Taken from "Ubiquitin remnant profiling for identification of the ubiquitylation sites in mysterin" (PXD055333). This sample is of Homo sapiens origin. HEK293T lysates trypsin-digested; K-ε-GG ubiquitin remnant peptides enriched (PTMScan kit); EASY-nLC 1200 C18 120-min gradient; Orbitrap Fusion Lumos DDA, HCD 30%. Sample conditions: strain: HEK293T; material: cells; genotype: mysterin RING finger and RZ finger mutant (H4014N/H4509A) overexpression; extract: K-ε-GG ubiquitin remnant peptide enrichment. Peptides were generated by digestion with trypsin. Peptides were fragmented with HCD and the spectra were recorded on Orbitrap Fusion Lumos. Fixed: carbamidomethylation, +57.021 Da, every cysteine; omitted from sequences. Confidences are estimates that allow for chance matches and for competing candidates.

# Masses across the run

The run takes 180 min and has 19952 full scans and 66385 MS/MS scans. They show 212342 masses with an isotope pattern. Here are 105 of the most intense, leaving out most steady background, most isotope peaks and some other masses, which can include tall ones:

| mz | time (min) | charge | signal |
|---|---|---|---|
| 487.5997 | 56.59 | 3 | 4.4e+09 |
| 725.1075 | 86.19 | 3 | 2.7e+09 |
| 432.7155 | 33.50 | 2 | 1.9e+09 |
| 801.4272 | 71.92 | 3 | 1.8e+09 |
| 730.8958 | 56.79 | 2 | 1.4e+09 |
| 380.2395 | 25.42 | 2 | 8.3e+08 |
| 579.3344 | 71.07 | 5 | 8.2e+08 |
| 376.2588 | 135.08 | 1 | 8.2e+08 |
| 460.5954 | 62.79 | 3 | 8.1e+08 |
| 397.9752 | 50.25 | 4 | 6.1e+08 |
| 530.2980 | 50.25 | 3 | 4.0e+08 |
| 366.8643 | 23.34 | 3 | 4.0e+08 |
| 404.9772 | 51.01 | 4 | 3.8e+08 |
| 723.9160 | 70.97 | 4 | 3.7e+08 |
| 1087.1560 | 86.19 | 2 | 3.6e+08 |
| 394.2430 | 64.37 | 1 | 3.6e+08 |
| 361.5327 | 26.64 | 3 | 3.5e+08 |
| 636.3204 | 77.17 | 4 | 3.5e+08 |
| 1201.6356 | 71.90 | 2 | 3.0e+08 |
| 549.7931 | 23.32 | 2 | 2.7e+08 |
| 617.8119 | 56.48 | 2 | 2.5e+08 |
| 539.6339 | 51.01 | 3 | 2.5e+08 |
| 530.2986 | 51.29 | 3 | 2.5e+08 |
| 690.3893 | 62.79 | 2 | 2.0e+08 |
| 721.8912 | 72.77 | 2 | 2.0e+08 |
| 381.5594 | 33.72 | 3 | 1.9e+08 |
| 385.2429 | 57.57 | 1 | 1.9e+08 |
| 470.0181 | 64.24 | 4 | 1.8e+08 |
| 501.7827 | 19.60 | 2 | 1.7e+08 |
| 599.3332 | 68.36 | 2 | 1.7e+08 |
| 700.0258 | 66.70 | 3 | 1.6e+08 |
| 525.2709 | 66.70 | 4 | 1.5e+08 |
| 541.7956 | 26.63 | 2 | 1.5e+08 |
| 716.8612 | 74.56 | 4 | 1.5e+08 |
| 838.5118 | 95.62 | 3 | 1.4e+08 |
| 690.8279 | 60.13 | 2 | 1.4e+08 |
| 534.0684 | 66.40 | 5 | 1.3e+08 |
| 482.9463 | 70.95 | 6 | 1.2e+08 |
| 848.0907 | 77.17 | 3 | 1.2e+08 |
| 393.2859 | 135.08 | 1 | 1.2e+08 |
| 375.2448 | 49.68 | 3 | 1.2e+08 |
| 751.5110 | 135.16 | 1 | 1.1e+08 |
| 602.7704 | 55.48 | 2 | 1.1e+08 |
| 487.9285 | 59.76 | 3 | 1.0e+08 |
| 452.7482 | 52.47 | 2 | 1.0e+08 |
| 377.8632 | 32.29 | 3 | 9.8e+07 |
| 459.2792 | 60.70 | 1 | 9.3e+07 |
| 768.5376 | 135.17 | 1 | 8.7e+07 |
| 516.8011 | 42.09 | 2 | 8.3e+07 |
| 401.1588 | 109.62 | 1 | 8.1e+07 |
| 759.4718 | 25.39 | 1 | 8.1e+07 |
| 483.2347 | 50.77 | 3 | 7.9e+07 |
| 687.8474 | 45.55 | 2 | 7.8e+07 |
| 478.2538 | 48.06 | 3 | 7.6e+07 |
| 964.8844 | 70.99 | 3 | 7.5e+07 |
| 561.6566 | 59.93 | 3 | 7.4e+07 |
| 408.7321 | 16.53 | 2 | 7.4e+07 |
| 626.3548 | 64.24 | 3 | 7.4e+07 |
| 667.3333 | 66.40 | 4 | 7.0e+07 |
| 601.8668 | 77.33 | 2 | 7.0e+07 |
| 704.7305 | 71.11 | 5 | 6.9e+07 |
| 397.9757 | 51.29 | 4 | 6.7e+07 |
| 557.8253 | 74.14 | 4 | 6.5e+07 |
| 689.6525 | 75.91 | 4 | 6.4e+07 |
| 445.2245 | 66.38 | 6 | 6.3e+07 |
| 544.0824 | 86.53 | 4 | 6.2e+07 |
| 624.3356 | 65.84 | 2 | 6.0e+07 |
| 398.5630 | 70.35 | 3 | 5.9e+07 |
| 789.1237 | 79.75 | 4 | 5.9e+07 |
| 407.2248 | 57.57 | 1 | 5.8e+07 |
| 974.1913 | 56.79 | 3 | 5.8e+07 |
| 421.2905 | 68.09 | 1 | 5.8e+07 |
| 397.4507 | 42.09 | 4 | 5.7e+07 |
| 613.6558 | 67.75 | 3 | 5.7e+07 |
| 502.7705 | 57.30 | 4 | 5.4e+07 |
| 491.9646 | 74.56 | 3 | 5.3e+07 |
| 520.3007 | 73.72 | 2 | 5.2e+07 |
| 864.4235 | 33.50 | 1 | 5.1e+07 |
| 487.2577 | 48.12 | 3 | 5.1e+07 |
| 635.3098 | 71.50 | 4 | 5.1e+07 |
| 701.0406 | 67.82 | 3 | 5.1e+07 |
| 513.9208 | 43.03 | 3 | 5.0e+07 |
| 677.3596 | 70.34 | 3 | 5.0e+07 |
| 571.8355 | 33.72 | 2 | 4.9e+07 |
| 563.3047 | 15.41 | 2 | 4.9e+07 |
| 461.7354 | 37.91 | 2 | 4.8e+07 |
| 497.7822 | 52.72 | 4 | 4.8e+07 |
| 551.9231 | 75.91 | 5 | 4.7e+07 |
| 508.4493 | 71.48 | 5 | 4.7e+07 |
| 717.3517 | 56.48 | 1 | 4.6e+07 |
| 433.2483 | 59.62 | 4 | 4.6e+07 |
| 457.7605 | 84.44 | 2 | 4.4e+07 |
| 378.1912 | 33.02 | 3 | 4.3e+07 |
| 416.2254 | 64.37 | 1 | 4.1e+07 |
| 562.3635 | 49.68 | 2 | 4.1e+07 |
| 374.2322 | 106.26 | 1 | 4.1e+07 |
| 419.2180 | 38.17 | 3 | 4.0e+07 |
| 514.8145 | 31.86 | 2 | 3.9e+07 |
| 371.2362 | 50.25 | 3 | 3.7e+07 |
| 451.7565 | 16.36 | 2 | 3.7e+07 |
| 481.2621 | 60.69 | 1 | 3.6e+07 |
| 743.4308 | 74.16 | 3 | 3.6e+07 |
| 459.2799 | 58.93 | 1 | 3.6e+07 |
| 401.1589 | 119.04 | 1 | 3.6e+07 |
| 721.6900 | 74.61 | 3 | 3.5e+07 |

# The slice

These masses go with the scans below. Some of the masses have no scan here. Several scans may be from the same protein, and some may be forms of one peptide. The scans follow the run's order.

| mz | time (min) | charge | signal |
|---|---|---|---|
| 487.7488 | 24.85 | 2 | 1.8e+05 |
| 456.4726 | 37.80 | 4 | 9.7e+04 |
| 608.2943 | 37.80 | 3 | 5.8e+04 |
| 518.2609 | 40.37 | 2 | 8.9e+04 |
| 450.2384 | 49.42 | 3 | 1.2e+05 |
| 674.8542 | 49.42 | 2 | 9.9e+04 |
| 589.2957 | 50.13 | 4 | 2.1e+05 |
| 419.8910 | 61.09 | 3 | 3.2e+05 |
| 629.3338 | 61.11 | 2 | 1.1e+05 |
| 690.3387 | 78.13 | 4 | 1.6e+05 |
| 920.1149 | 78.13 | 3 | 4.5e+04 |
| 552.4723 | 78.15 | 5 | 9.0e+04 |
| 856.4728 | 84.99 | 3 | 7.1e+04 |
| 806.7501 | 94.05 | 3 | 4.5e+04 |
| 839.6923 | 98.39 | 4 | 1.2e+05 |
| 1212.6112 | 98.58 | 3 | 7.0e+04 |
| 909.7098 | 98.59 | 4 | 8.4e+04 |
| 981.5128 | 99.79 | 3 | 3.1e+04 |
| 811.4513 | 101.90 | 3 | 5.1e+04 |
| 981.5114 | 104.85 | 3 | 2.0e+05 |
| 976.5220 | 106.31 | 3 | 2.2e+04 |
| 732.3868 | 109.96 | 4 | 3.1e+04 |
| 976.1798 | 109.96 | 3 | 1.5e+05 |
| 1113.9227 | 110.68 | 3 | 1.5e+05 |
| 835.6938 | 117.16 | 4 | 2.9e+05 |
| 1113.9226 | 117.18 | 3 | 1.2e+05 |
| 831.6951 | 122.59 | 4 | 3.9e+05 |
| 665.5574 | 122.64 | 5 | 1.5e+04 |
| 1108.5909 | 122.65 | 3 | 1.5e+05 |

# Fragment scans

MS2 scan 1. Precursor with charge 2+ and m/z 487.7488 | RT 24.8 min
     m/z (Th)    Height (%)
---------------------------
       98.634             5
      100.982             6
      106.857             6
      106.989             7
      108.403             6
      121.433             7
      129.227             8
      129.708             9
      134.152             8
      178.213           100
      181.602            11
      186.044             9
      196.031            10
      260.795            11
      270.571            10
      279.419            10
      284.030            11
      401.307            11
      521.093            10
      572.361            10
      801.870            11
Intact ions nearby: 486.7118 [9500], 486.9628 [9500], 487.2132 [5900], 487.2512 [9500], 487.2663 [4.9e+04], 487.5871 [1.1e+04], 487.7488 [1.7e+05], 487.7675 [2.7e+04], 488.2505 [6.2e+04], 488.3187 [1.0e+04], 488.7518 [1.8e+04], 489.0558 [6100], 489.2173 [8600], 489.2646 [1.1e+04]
Proposed peptide: SADEANVLR, probability 60%; alternatively another sequence or form, probability 40%
From: Nucleolar MIF4G domain-containing protein 1 (NOM1, Q5C9Z4), if the peptide is right
Identified fragments:
572.361  y5

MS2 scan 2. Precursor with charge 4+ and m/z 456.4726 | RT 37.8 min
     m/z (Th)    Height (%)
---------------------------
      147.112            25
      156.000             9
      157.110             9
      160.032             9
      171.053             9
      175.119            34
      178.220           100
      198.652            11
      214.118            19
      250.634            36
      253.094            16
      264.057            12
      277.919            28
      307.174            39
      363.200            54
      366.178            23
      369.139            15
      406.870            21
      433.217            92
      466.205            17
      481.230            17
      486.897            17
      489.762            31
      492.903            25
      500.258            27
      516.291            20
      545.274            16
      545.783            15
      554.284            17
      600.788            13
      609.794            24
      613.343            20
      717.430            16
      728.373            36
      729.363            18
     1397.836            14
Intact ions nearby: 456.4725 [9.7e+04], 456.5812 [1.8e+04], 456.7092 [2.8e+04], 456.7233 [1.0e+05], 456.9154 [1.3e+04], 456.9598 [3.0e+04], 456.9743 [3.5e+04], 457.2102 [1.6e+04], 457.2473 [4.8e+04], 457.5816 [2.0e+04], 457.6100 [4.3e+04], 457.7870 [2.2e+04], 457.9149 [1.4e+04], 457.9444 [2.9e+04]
Proposed peptide: SK[+114.0429]EEQELHDIHSTR, probability 99%
From: Neuronal membrane glycoprotein M6-a (GPM6A, P51674)
Identified fragments:
157.110  y1-18
175.119  y1
250.634  y4^2+
253.094  int. HD
307.174  y5^2+
363.200  y3
366.178  int. LHD
433.217  y7^2+
489.762  y8^2+
500.258  y4
545.274  y9-18^2+
554.284  y9^2+
609.794  y10-17^2+
613.343  y5
728.373  y6

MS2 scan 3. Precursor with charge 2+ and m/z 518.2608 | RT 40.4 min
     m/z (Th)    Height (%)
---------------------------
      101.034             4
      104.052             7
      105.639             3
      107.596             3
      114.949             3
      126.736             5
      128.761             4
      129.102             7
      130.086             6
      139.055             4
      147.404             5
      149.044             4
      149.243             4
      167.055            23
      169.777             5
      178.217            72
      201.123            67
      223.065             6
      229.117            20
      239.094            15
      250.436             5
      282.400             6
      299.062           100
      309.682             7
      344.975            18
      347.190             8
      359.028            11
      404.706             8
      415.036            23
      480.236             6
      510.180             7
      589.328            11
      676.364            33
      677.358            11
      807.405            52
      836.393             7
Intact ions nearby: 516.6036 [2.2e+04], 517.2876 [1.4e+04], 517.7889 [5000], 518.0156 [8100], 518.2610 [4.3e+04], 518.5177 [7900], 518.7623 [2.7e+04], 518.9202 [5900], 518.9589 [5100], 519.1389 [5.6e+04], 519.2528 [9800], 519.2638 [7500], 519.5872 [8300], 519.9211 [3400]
Proposed peptide: DLMSK[+114.0429]AEK, probability 99%
From: Phosphoglycerate kinase 1 (PGK1, P00558)
Identified fragments:
104.052  immonium M
129.102  y1-18
130.086  y1-17
201.123  a2
229.117  b2
347.190  y3
589.328  y4
676.364  y5
807.405  y6

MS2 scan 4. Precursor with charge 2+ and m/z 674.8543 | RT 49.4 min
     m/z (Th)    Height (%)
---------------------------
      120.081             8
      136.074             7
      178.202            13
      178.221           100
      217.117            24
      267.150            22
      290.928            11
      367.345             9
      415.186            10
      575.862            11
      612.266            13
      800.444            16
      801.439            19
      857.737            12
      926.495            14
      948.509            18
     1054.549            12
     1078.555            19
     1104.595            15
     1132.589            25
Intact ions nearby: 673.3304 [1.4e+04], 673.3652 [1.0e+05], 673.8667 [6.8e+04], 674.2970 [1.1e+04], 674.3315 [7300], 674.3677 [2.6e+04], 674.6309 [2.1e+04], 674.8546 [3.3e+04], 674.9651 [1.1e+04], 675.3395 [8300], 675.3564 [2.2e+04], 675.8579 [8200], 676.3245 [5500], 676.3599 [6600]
Proposed peptide: FFQDK[+114.0429]RPVPT, probability 90%
From: Transmembrane emp24 domain-containing protein 1 (TMED1, Q13445)
Identified fragments:
120.081  immonium F
217.117  y2
267.150  a2
926.495  y7
1054.549  y8
1104.595  a8
1132.589  b8

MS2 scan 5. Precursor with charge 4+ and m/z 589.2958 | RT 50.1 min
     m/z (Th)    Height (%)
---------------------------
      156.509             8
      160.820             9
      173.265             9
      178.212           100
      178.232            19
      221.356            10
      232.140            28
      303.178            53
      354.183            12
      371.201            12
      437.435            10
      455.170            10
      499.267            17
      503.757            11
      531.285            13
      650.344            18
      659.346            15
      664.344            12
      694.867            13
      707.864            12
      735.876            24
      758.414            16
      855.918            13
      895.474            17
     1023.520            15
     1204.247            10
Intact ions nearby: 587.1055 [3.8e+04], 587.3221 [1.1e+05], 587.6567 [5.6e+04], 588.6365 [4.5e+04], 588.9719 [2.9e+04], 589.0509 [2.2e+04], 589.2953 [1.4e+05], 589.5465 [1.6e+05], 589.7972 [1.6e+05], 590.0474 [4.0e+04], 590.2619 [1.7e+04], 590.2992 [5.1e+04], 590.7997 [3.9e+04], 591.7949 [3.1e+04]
Proposed peptide: K[+114.0429]QQQQEGNYLQHVQLDQR, probability 99%
From: RanBP-type and C3HC4-type zinc finger-containing protein 1 (RBCK1, Q9BYM8)
Identified fragments:
303.178  y2
354.183  b2-17
371.201  b2
499.267  b3
503.757  y8-17^2+
531.285  y4
650.344  y10^2+
659.346  y5
735.876  y12^2+
758.414  y6
855.918  y14-17^2+
895.474  y7
1023.520  y8

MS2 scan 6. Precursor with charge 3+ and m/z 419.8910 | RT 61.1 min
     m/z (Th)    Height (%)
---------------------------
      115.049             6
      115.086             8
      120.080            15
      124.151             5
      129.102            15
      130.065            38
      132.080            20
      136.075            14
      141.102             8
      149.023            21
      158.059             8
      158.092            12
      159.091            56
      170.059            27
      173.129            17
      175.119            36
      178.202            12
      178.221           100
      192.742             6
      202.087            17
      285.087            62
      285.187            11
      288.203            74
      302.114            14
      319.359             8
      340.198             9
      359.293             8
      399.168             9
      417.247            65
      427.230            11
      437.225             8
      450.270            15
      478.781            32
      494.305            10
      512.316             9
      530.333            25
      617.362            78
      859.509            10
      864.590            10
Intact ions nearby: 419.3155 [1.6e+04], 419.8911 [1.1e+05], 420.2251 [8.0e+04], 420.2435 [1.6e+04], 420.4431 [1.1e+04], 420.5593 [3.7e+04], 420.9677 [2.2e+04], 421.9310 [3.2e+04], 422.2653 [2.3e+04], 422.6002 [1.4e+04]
Proposed peptide: WDPK[+114.0429]SLEIR, probability 99%
From: Catenin alpha-1 (CTNNA1, P35221) (or a close relative)
Identified fragments:
158.092  y1-17
159.091  immonium W
175.119  y1
288.203  y2
302.114  b2
340.198  int. PK[+114.0429]
399.168  b3
417.247  y3
427.230  int. PK[+114.0429]S
478.781  y7^2+
512.316  y4-18
530.333  y4
617.362  y5
859.509  y6

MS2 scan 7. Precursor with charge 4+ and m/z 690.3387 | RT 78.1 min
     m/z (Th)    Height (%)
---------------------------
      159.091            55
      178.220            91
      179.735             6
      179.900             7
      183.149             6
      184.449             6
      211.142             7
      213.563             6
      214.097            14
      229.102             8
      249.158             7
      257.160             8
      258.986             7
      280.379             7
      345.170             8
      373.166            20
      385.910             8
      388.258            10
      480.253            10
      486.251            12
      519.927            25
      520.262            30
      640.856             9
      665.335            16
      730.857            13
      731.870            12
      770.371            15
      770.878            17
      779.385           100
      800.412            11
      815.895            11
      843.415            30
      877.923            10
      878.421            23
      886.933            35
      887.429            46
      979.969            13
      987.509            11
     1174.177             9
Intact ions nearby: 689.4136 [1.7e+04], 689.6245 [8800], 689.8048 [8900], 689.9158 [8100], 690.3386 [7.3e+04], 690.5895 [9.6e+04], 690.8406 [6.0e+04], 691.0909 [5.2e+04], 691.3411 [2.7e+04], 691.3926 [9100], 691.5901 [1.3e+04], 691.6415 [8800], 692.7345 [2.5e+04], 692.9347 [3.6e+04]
Proposed peptide: WWIVGSAWSGAPMIDNSHHTHLQK, probability 90%
From: Nucleolar MIF4G domain-containing protein 1 (NOM1, Q5C9Z4)
Identified fragments:
159.091  immonium W
229.102  int. PM
257.160  y2-18
345.170  a2
373.166  b2
388.258  y3
486.251  b3
519.927  y13^3+
520.262  y13^3+ isotope
665.335  y11^2+
730.857  y12^2+
770.371  y13-18^2+
770.878  y13-17^2+
779.385  y13^2+
800.412  b7
843.415  y15^2+
877.923  y16-18^2+
878.421  y16-17^2+
886.933  y16^2+
887.429  y16^2+ isotope
979.969  y17^2+
987.509  y8

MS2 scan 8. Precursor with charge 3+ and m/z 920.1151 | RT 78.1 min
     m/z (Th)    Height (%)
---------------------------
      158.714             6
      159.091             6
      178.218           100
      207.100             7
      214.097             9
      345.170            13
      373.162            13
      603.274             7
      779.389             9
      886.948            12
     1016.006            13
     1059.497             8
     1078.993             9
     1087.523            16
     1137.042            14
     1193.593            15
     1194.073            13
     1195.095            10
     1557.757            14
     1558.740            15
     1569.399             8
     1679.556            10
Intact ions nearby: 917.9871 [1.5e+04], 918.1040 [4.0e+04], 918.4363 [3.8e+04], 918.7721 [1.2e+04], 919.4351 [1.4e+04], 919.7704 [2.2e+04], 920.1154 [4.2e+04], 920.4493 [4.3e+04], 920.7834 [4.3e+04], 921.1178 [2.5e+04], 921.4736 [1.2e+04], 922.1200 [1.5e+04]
Proposed peptide: WWIVGSAWSGAPMIDNSHHTHLQK, probability 60%; alternatively another sequence or form, probability 40%
From: Nucleolar MIF4G domain-containing protein 1 (NOM1, Q5C9Z4), if the peptide is right
Identified fragments:
159.091  immonium W
345.170  a2
373.162  b2
779.389  y13^2+
1078.993  y20-17^2+
1087.523  y20^2+
1137.042  y21^2+
1193.593  y22^2+
1557.757  y13

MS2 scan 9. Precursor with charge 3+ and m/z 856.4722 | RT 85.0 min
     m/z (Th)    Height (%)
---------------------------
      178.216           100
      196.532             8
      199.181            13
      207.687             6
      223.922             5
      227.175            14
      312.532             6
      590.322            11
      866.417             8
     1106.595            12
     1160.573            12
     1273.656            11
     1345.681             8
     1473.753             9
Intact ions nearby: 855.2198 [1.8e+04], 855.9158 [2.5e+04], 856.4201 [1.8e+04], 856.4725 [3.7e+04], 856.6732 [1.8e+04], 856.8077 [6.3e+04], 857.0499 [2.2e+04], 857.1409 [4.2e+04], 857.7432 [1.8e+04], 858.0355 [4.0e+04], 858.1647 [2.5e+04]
Proposed peptide: LLEPLVTQVTTLVNTNSK[+114.0429]GPSNK, probability 50%; alternatively LLEPLVTQVTTLVNTNSKGPSNK[+114.0429], probability 5%; alternatively another sequence or form, probability 45%
The peaks do not settle the modification site.
From: Catenin alpha-1 (CTNNA1, P35221), if the peptide is right
Identified fragments, assuming the first:
199.181  a2
227.175  b2
1106.595  y20^2+
1160.573  y10
1473.753  y13

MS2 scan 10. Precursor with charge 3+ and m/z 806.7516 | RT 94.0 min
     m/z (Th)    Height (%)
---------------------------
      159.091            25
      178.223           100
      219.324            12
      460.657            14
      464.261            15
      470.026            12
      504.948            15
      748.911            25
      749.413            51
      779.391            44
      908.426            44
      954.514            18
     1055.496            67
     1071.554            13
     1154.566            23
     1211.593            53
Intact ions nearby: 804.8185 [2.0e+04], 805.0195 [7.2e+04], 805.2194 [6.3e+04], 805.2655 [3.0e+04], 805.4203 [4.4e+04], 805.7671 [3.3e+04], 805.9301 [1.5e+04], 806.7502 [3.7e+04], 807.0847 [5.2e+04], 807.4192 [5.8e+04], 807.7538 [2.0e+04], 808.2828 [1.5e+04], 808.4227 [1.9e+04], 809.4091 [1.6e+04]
Proposed peptide: AK[+114.0429]QIVWNGPVGVFEWEAFAR, probability 90%
From: Phosphoglycerate kinase 1 (PGK1, P00558)
Identified fragments:
159.091  immonium W
464.261  y4
779.391  y6
908.426  y7
954.514  b7
1055.496  y8
1154.566  y9
1211.593  y10

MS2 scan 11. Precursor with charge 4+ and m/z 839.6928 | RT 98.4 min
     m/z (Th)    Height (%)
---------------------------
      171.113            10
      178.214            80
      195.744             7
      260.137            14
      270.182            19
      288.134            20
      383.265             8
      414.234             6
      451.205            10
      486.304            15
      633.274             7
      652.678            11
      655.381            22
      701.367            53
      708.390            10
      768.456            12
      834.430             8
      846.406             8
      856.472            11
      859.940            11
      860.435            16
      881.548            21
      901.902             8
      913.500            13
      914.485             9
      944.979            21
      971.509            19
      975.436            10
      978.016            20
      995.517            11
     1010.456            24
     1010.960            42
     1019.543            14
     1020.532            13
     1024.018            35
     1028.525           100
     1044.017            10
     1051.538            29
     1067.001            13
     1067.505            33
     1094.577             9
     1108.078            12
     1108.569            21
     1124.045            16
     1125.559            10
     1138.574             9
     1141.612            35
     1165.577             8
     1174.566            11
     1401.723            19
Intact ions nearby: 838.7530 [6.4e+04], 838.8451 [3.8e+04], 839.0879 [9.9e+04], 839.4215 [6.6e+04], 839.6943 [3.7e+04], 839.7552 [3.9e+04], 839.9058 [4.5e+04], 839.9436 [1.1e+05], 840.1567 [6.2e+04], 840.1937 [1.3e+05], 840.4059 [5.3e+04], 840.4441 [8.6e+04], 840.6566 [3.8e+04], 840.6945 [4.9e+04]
Proposed peptide: VADKIQLINNM[+15.9949]LDKVNEM[+15.9949]IIGGGMAFTFLK, probability 90%
From: Phosphoglycerate kinase 1 (PGK1, P00558)
Identified fragments:
171.113  b2
414.234  b4
451.205  int. MAFT
655.381  b6
701.367  y13^2+
768.456  b7
856.472  b15^2+
881.548  b8
913.500  b16^2+
914.485  y8
971.509  y9
978.016  b17^2+
1028.525  y10
1051.538  b18^2+
1108.078  b19^2+
1124.045  y20^2+
1141.612  y11
1401.723  y13

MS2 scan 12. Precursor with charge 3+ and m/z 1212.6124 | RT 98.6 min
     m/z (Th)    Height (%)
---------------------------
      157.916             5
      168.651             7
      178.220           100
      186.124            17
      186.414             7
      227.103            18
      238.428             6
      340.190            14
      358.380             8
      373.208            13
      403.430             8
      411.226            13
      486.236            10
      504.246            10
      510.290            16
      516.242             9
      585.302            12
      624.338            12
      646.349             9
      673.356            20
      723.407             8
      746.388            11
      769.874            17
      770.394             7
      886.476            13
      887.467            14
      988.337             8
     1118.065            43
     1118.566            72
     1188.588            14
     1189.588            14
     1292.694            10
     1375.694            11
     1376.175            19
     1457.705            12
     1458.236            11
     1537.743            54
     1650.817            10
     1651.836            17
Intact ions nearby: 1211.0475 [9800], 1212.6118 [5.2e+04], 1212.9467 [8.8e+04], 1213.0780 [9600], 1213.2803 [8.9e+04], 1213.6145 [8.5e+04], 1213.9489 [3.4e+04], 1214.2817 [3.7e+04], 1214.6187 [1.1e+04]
Proposed peptide: NVPEIAVYPAFEAPPQYVLPTYEMAVK[+114.0429]MPEK, probability 90%
From: Lysosomal-associated transmembrane protein 4A (LAPTM4A, Q15012)
Identified fragments:
186.124  a2
340.190  int. PEI
373.208  y3
411.226  int. PEIA
486.236  y4-18
504.246  y4
510.290  int. PEIAV
585.302  int. PPQYV
624.338  b6
673.356  int. PEIAVY
723.407  b7
746.388  y5
886.476  b8
1118.065  y18^2+
1118.566  y18^2+ isotope
1375.694  y23^2+
1537.743  y12
1650.817  y13

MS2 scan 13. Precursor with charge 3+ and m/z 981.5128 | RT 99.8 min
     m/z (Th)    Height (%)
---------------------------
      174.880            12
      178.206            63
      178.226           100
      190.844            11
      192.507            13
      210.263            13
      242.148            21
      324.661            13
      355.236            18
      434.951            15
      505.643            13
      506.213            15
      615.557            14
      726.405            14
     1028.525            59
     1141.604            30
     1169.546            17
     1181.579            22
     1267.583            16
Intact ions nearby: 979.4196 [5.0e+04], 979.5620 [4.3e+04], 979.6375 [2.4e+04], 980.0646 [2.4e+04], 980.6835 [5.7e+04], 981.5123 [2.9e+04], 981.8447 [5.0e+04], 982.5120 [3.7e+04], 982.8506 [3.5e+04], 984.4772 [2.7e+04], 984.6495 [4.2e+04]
Compared with scan 11, this peptide measures about 413.23 Da lighter. The peaks in common include that scan's y10 and y11. Moved by the same mass: that scan's b7 to 355.236 (b3 here).
Proposed peptide: IQLINNM[+15.9949]LDKVNEM[+15.9949]IIGGGMAFTFLK, probability 60%; alternatively another sequence or form, probability 40%
From: Phosphoglycerate kinase 1 (PGK1, P00558), if the peptide is right
Identified fragments:
242.148  b2
355.236  b3
726.405  y6
1028.525  y10
1141.604  y11

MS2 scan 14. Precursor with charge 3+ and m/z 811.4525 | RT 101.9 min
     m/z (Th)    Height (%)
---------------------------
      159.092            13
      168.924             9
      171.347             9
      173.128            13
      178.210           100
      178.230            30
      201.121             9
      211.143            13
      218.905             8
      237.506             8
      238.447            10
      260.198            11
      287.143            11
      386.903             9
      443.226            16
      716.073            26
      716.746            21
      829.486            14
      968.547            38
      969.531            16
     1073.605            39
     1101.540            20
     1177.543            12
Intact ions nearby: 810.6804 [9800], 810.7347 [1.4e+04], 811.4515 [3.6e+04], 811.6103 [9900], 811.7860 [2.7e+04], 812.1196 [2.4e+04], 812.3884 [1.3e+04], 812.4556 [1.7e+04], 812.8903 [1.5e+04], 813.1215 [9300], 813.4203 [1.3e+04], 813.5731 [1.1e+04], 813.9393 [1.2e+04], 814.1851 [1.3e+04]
Proposed peptide: [+42.0106]-MLPLSLLK[+114.0429]TAQNHPMLVELK, probability 60%; alternatively another sequence or form, probability 40%
From: U6 snRNA-associated Sm-like protein LSm4 (LSM4, Q9Y4Z0), if the peptide is right
Identified fragments:
260.198  y2
287.143  b2
716.073  y18^3+
829.486  y7
968.547  y16^2+
1073.605  y18^2+

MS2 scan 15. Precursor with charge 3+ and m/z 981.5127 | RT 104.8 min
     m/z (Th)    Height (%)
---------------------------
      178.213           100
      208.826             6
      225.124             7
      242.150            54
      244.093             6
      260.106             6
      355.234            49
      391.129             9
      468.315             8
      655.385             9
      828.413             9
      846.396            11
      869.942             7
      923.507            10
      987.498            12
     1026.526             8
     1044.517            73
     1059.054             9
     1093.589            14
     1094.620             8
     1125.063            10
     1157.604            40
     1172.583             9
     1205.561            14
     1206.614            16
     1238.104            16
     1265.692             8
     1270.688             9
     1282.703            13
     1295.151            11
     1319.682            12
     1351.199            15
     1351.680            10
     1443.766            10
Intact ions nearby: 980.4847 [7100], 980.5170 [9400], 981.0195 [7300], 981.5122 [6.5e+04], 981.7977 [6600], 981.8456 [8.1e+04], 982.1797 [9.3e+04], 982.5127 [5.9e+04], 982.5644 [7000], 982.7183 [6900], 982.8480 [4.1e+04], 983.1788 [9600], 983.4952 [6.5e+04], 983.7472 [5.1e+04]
Against scan 11, the neutral mass is about 413.23 Da lighter. Moved by the same mass: scan 11's b6 to 242.150 (b2 here), b7 to 355.234 (b3 here), b8 to 468.315 (b4 here).
Proposed peptide: IQLINNMLDKVNEM[+15.9949]IIGGGM[+15.9949]AFTFLK, probability 65%; alternatively IQLINNM[+15.9949]LDKVNEMIIGGGM[+15.9949]AFTFLK, probability 20%
The peaks do not settle the modification site.
From: Phosphoglycerate kinase 1 (PGK1, P00558)
Identified fragments, assuming the first:
225.124  b2-17
242.150  b2
244.093  int. NE
355.234  b3
391.129  int. NEM[+15.9949]
468.315  b4
655.385  y5
828.413  b14-17^2+
923.507  b8-17
987.498  y9
1044.517  y10
1157.604  y11
1172.583  y21-17^2+
1238.104  y22^2+
1265.692  b11-17
1270.688  y12
1282.703  b11
1351.199  y24^2+

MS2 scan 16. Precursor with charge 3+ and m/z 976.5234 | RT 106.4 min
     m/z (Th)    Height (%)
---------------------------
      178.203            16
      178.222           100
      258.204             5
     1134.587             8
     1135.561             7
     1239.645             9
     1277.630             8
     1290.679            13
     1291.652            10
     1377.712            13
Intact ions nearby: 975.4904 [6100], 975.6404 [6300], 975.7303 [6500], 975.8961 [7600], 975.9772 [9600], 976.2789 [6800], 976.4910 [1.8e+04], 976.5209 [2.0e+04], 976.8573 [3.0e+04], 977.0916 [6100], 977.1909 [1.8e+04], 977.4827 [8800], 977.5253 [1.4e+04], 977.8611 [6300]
Proposed peptide: VK[+114.0429]AEVQNLGGELVVSGVDSAMSLIQAAK, probability 60%; alternatively another sequence or form, probability 40%
From: Catenin alpha-1 (CTNNA1, P35221), if the peptide is right
Identified fragments:
1134.587  y11
1239.645  b11
1290.679  y13
1377.712  y14

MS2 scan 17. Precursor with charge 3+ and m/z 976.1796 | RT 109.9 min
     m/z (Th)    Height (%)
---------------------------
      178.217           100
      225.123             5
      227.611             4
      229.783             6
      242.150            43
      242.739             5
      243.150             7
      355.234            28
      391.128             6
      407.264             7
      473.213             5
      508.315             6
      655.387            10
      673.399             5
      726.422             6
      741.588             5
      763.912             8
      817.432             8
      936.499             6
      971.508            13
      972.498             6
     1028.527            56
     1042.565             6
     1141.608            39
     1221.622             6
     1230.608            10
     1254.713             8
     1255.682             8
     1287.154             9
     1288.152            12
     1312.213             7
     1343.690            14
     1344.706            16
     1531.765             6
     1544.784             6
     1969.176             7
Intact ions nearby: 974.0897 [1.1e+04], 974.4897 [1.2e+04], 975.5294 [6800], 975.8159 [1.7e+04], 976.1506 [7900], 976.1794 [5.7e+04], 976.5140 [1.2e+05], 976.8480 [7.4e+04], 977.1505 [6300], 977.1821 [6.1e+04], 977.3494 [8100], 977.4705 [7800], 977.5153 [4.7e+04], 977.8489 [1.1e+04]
Relative to scan 11, the neutral mass is about 429.23 Da lighter. Recurring here: that scan's y9, y10 and y11.
Proposed peptide: IQLINNMLDKVNEM[+15.9949]IIGGGMAFTFLK, probability 55%; alternatively IQLINNM[+15.9949]LDKVNEMIIGGGMAFTFLK, probability 35%
The peaks do not settle the modification site.
From: Phosphoglycerate kinase 1 (PGK1, P00558)
Identified fragments, assuming the first:
225.123  b2-17
242.150  b2
355.234  b3
391.128  int. NEM[+15.9949]
407.264  y3
508.315  y4
655.387  y5
726.422  y6
936.499  y17^2+
971.508  y9
1028.527  y10
1141.608  y11
1254.713  y12

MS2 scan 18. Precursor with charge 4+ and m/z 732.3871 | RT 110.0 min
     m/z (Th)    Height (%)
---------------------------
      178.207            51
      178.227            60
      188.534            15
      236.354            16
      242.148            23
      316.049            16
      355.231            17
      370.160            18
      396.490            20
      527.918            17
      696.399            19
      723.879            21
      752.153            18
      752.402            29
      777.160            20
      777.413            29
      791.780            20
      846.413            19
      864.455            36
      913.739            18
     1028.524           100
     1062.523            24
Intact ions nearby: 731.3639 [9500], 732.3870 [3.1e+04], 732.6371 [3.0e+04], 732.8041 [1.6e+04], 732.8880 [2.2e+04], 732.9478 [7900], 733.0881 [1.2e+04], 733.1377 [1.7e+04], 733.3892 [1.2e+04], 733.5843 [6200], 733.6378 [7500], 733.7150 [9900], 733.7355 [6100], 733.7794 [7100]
Proposed peptide: IQLINNMLDKVNEM[+15.9949]IIGGGMAFTFLK, probability 40%; alternatively IQLINNM[+15.9949]LDKVNEMIIGGGMAFTFLK, probability 20%; alternatively another sequence or form, probability 40%
The peaks do not settle the modification site.
From: Phosphoglycerate kinase 1 (PGK1, P00558), if the peptide is right
Identified fragments, assuming the first:
242.148  b2
355.231  b3
696.399  b6
1028.524  y10

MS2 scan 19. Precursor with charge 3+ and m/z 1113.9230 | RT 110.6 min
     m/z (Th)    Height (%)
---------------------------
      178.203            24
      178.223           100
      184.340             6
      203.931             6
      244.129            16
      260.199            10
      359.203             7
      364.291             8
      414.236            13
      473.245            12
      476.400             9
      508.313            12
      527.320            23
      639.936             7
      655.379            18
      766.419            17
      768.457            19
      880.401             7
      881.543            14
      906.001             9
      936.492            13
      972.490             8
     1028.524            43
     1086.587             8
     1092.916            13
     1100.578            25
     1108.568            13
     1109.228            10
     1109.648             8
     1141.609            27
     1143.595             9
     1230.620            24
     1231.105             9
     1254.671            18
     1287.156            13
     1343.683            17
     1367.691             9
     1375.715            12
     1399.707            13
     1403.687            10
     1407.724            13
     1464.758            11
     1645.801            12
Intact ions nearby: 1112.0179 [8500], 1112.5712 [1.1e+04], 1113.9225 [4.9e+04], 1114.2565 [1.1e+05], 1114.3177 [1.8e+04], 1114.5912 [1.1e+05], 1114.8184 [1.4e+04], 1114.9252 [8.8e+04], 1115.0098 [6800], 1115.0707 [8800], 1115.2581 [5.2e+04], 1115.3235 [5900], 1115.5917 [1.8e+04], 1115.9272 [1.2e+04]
Against scan 11, the neutral mass is about 15.99 Da lighter. Shared peaks include scan 11's b4, b6, b7, b8, y10 and y11.
Proposed peptide: VADKIQLINNMLDKVNEM[+15.9949]IIGGGMAFTFLK, probability 80%; alternatively VADKIQLINNM[+15.9949]LDKVNEMIIGGGMAFTFLK, probability 10%
The peaks do not settle the modification site.
From: Phosphoglycerate kinase 1 (PGK1, P00558)
Identified fragments, assuming the first:
260.199  y2
414.236  b4
508.313  y4
527.320  b5
655.379  b6
768.457  b7
881.543  b8
936.492  y17^2+
1028.524  y10
1109.648  b10
1141.609  y11
1407.724  b26-18^2+

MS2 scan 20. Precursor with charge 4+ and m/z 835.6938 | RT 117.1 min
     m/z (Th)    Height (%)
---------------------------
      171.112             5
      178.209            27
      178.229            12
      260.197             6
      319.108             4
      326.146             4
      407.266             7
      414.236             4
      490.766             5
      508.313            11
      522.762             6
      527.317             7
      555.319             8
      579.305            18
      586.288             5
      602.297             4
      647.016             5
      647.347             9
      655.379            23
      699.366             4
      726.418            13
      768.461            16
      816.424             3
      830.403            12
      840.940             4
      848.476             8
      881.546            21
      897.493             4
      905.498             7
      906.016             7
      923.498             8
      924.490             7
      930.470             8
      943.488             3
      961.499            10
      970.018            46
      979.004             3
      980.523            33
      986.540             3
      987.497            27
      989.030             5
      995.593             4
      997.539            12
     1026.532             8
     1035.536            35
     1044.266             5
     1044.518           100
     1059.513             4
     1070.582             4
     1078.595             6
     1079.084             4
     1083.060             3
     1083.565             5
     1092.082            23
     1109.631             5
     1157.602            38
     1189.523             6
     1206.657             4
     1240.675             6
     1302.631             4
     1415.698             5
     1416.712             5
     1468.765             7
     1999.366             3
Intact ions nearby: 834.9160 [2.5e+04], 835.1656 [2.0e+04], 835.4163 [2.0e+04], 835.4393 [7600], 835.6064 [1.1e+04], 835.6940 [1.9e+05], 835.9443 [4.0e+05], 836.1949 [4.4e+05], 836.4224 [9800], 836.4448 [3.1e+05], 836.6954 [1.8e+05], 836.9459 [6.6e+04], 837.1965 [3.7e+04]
Relative to scan 11, the neutral mass is about 16.00 Da lighter. Recurring here: that scan's b2, b4, b6, b7 and b8. Shifted by that mass, divided by the ion's charge: that scan's b15^2+ to 848.476, b16^2+ to 905.498, b17^2+ to 970.018.
Proposed peptide: VADKIQLINNMLDKVNEMIIGGGM[+15.9949]AFTFLK, probability 99%
From: Phosphoglycerate kinase 1 (PGK1, P00558)
Identified fragments:
171.112  b2
260.197  y2
319.108  int. GGGM[+15.9949]
407.266  y3
414.236  b4
490.766  y10-64^2+
508.313  y4
522.762  y10^2+
527.317  b5
555.319  b10^2+
579.305  y11^2+
647.016  b17^3+
647.347  b17^3+ isotope
655.379  b6
726.418  y6
768.461  b7
848.476  b15^2+
881.546  b8
905.498  b16^2+
923.498  y9-64
930.470  y8
961.499  b17-17^2+
970.018  b17^2+
980.523  y10-64
987.497  y9
995.593  b9
1026.532  b18-18^2+
1035.536  b18^2+
1044.518  y10
1083.565  b19-17^2+
1092.082  b19^2+
1109.631  b10
1157.602  y11
1240.675  b11

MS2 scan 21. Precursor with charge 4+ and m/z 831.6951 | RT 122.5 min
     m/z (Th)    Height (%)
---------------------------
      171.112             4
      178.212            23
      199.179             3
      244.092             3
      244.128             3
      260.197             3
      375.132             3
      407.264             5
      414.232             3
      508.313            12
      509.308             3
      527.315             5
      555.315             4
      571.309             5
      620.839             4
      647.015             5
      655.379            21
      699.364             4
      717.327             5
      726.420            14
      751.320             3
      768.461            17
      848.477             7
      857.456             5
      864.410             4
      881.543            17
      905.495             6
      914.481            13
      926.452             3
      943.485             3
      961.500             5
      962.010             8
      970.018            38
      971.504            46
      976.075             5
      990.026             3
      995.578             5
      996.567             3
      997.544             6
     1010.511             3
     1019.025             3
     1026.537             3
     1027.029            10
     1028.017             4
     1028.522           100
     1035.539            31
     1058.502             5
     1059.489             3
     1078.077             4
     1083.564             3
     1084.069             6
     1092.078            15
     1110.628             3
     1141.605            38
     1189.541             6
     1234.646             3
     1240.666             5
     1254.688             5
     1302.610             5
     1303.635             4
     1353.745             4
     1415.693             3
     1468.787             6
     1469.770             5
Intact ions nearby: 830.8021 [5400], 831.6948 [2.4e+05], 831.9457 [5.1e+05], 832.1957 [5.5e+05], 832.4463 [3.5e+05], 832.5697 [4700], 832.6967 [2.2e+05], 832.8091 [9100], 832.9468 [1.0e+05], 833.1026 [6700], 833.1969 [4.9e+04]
Compared with scan 20, this peptide measures about 15.99 Da lighter. Recurring here: scan 20's b17^2+, b17^3+, b18^2+, b19^2+, y2, y3, y4 and y6. Moved by the same mass, divided by the ion's charge: scan 20's y8 to 914.481, y9 to 971.504, y10 to 1028.522, y11 to 1141.605, y11^2+ to 571.309.
Proposed peptide: VADKIQLINNMLDKVNEMIIGGGMAFTFLK, probability 99%
From: Phosphoglycerate kinase 1 (PGK1, P00558)
Identified fragments:
171.112  b2
244.092  int. NE
244.128  int. DK
260.197  y2
375.132  int. NEM
407.264  y3
414.232  b4
508.313  y4
509.308  b5-18
527.315  b5
555.315  b10^2+
571.309  y11^2+
620.839  b11^2+
647.015  b17^3+
655.379  b6
726.420  y6
768.461  b7
848.477  b15^2+
857.456  y7
881.543  b8
905.495  b16^2+
914.481  y8
961.500  b17-17^2+
970.018  b17^2+
971.504  y9
995.578  b9
1010.511  y10-18
1026.537  b18-18^2+
1027.029  b18-17^2+
1028.522  y10
1035.539  b18^2+
1083.564  b19-17^2+
1084.069  b19-17^2+ isotope
1092.078  b19^2+
1141.605  y11
1240.666  b11
1254.688  y12
1353.745  b12
1468.787  b13

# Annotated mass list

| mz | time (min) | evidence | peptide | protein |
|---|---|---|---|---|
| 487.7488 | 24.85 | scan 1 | SADEANVLR (uncertain) | NOM1, if the peptide is right |
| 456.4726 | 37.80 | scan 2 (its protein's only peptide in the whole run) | SK[+114.0429]EEQELHDIHSTR | GPM6A (rests on one peptide) |
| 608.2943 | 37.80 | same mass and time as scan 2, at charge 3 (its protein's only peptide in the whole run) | SK[+114.0429]EEQELHDIHSTR | GPM6A (rests on one peptide) |
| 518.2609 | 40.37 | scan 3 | DLMSK[+114.0429]AEK | PGK1 |
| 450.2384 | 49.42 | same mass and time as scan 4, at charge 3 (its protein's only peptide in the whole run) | FFQDK[+114.0429]RPVPT | TMED1 (rests on one peptide) |
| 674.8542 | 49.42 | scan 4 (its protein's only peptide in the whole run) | FFQDK[+114.0429]RPVPT | TMED1 (rests on one peptide) |
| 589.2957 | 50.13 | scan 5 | K[+114.0429]QQQQEGNYLQHVQLDQR | RBCK1 |
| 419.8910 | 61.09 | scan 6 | WDPK[+114.0429]SLEIR | CTNNA1 (or a close relative) |
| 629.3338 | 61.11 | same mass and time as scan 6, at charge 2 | WDPK[+114.0429]SLEIR | CTNNA1 (or a close relative) |
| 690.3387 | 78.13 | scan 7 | WWIVGSAWSGAPMIDNSHHTHLQK | NOM1 |
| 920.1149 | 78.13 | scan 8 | WWIVGSAWSGAPMIDNSHHTHLQK (uncertain) | NOM1, if the peptide is right |
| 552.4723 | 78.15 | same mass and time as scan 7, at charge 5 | WWIVGSAWSGAPMIDNSHHTHLQK | NOM1 |
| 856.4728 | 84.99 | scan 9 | LLEPLVTQVTTLVNTNSK[+114.0429]GPSNK (uncertain) | CTNNA1, if the peptide is right |
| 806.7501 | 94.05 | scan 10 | AK[+114.0429]QIVWNGPVGVFEWEAFAR | PGK1 |
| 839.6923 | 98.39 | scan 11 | VADKIQLINNM[+15.9949]LDKVNEM[+15.9949]IIGGGMAFTFLK | PGK1 |
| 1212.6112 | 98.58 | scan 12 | NVPEIAVYPAFEAPPQYVLPTYEMAVK[+114.0429]MPEK | LAPTM4A |
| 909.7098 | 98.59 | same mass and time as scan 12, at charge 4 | NVPEIAVYPAFEAPPQYVLPTYEMAVK[+114.0429]MPEK | LAPTM4A |
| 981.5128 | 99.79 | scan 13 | IQLINNM[+15.9949]LDKVNEM[+15.9949]IIGGGMAFTFLK (uncertain) | PGK1, if the peptide is right |
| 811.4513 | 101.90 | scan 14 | [+42.0106]-MLPLSLLK[+114.0429]TAQNHPMLVELK (uncertain) | LSM4, if the peptide is right |
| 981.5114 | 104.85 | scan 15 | IQLINNMLDKVNEM[+15.9949]IIGGGM[+15.9949]AFTFLK (site uncertain) | PGK1 |
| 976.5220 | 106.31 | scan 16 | VK[+114.0429]AEVQNLGGELVVSGVDSAMSLIQAAK (uncertain) | CTNNA1, if the peptide is right |
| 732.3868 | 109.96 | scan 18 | IQLINNMLDKVNEM[+15.9949]IIGGGMAFTFLK (only a guess) | PGK1, if the peptide is right |
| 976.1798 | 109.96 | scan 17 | IQLINNMLDKVNEM[+15.9949]IIGGGMAFTFLK (site uncertain) | PGK1 |
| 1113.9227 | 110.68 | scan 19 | VADKIQLINNMLDKVNEM[+15.9949]IIGGGMAFTFLK (site uncertain) | PGK1 |
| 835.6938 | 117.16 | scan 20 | VADKIQLINNMLDKVNEMIIGGGM[+15.9949]AFTFLK | PGK1 |
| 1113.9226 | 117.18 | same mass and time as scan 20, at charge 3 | VADKIQLINNMLDKVNEMIIGGGM[+15.9949]AFTFLK | PGK1 |
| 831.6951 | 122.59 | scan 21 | VADKIQLINNMLDKVNEMIIGGGMAFTFLK | PGK1 |
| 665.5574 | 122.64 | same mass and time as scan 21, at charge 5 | VADKIQLINNMLDKVNEMIIGGGMAFTFLK | PGK1 |
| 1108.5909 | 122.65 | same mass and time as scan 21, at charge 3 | VADKIQLINNMLDKVNEMIIGGGMAFTFLK | PGK1 |

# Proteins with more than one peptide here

- Scans 3, 10, 11, 15, 17, 19, 20 and 21: 4 peptides of Phosphoglycerate kinase 1 (PGK1, P00558). These scans cover residues 217-246, 268-275 and 331-350 of its 417 residues. Scans 13 and 18 may belong here too.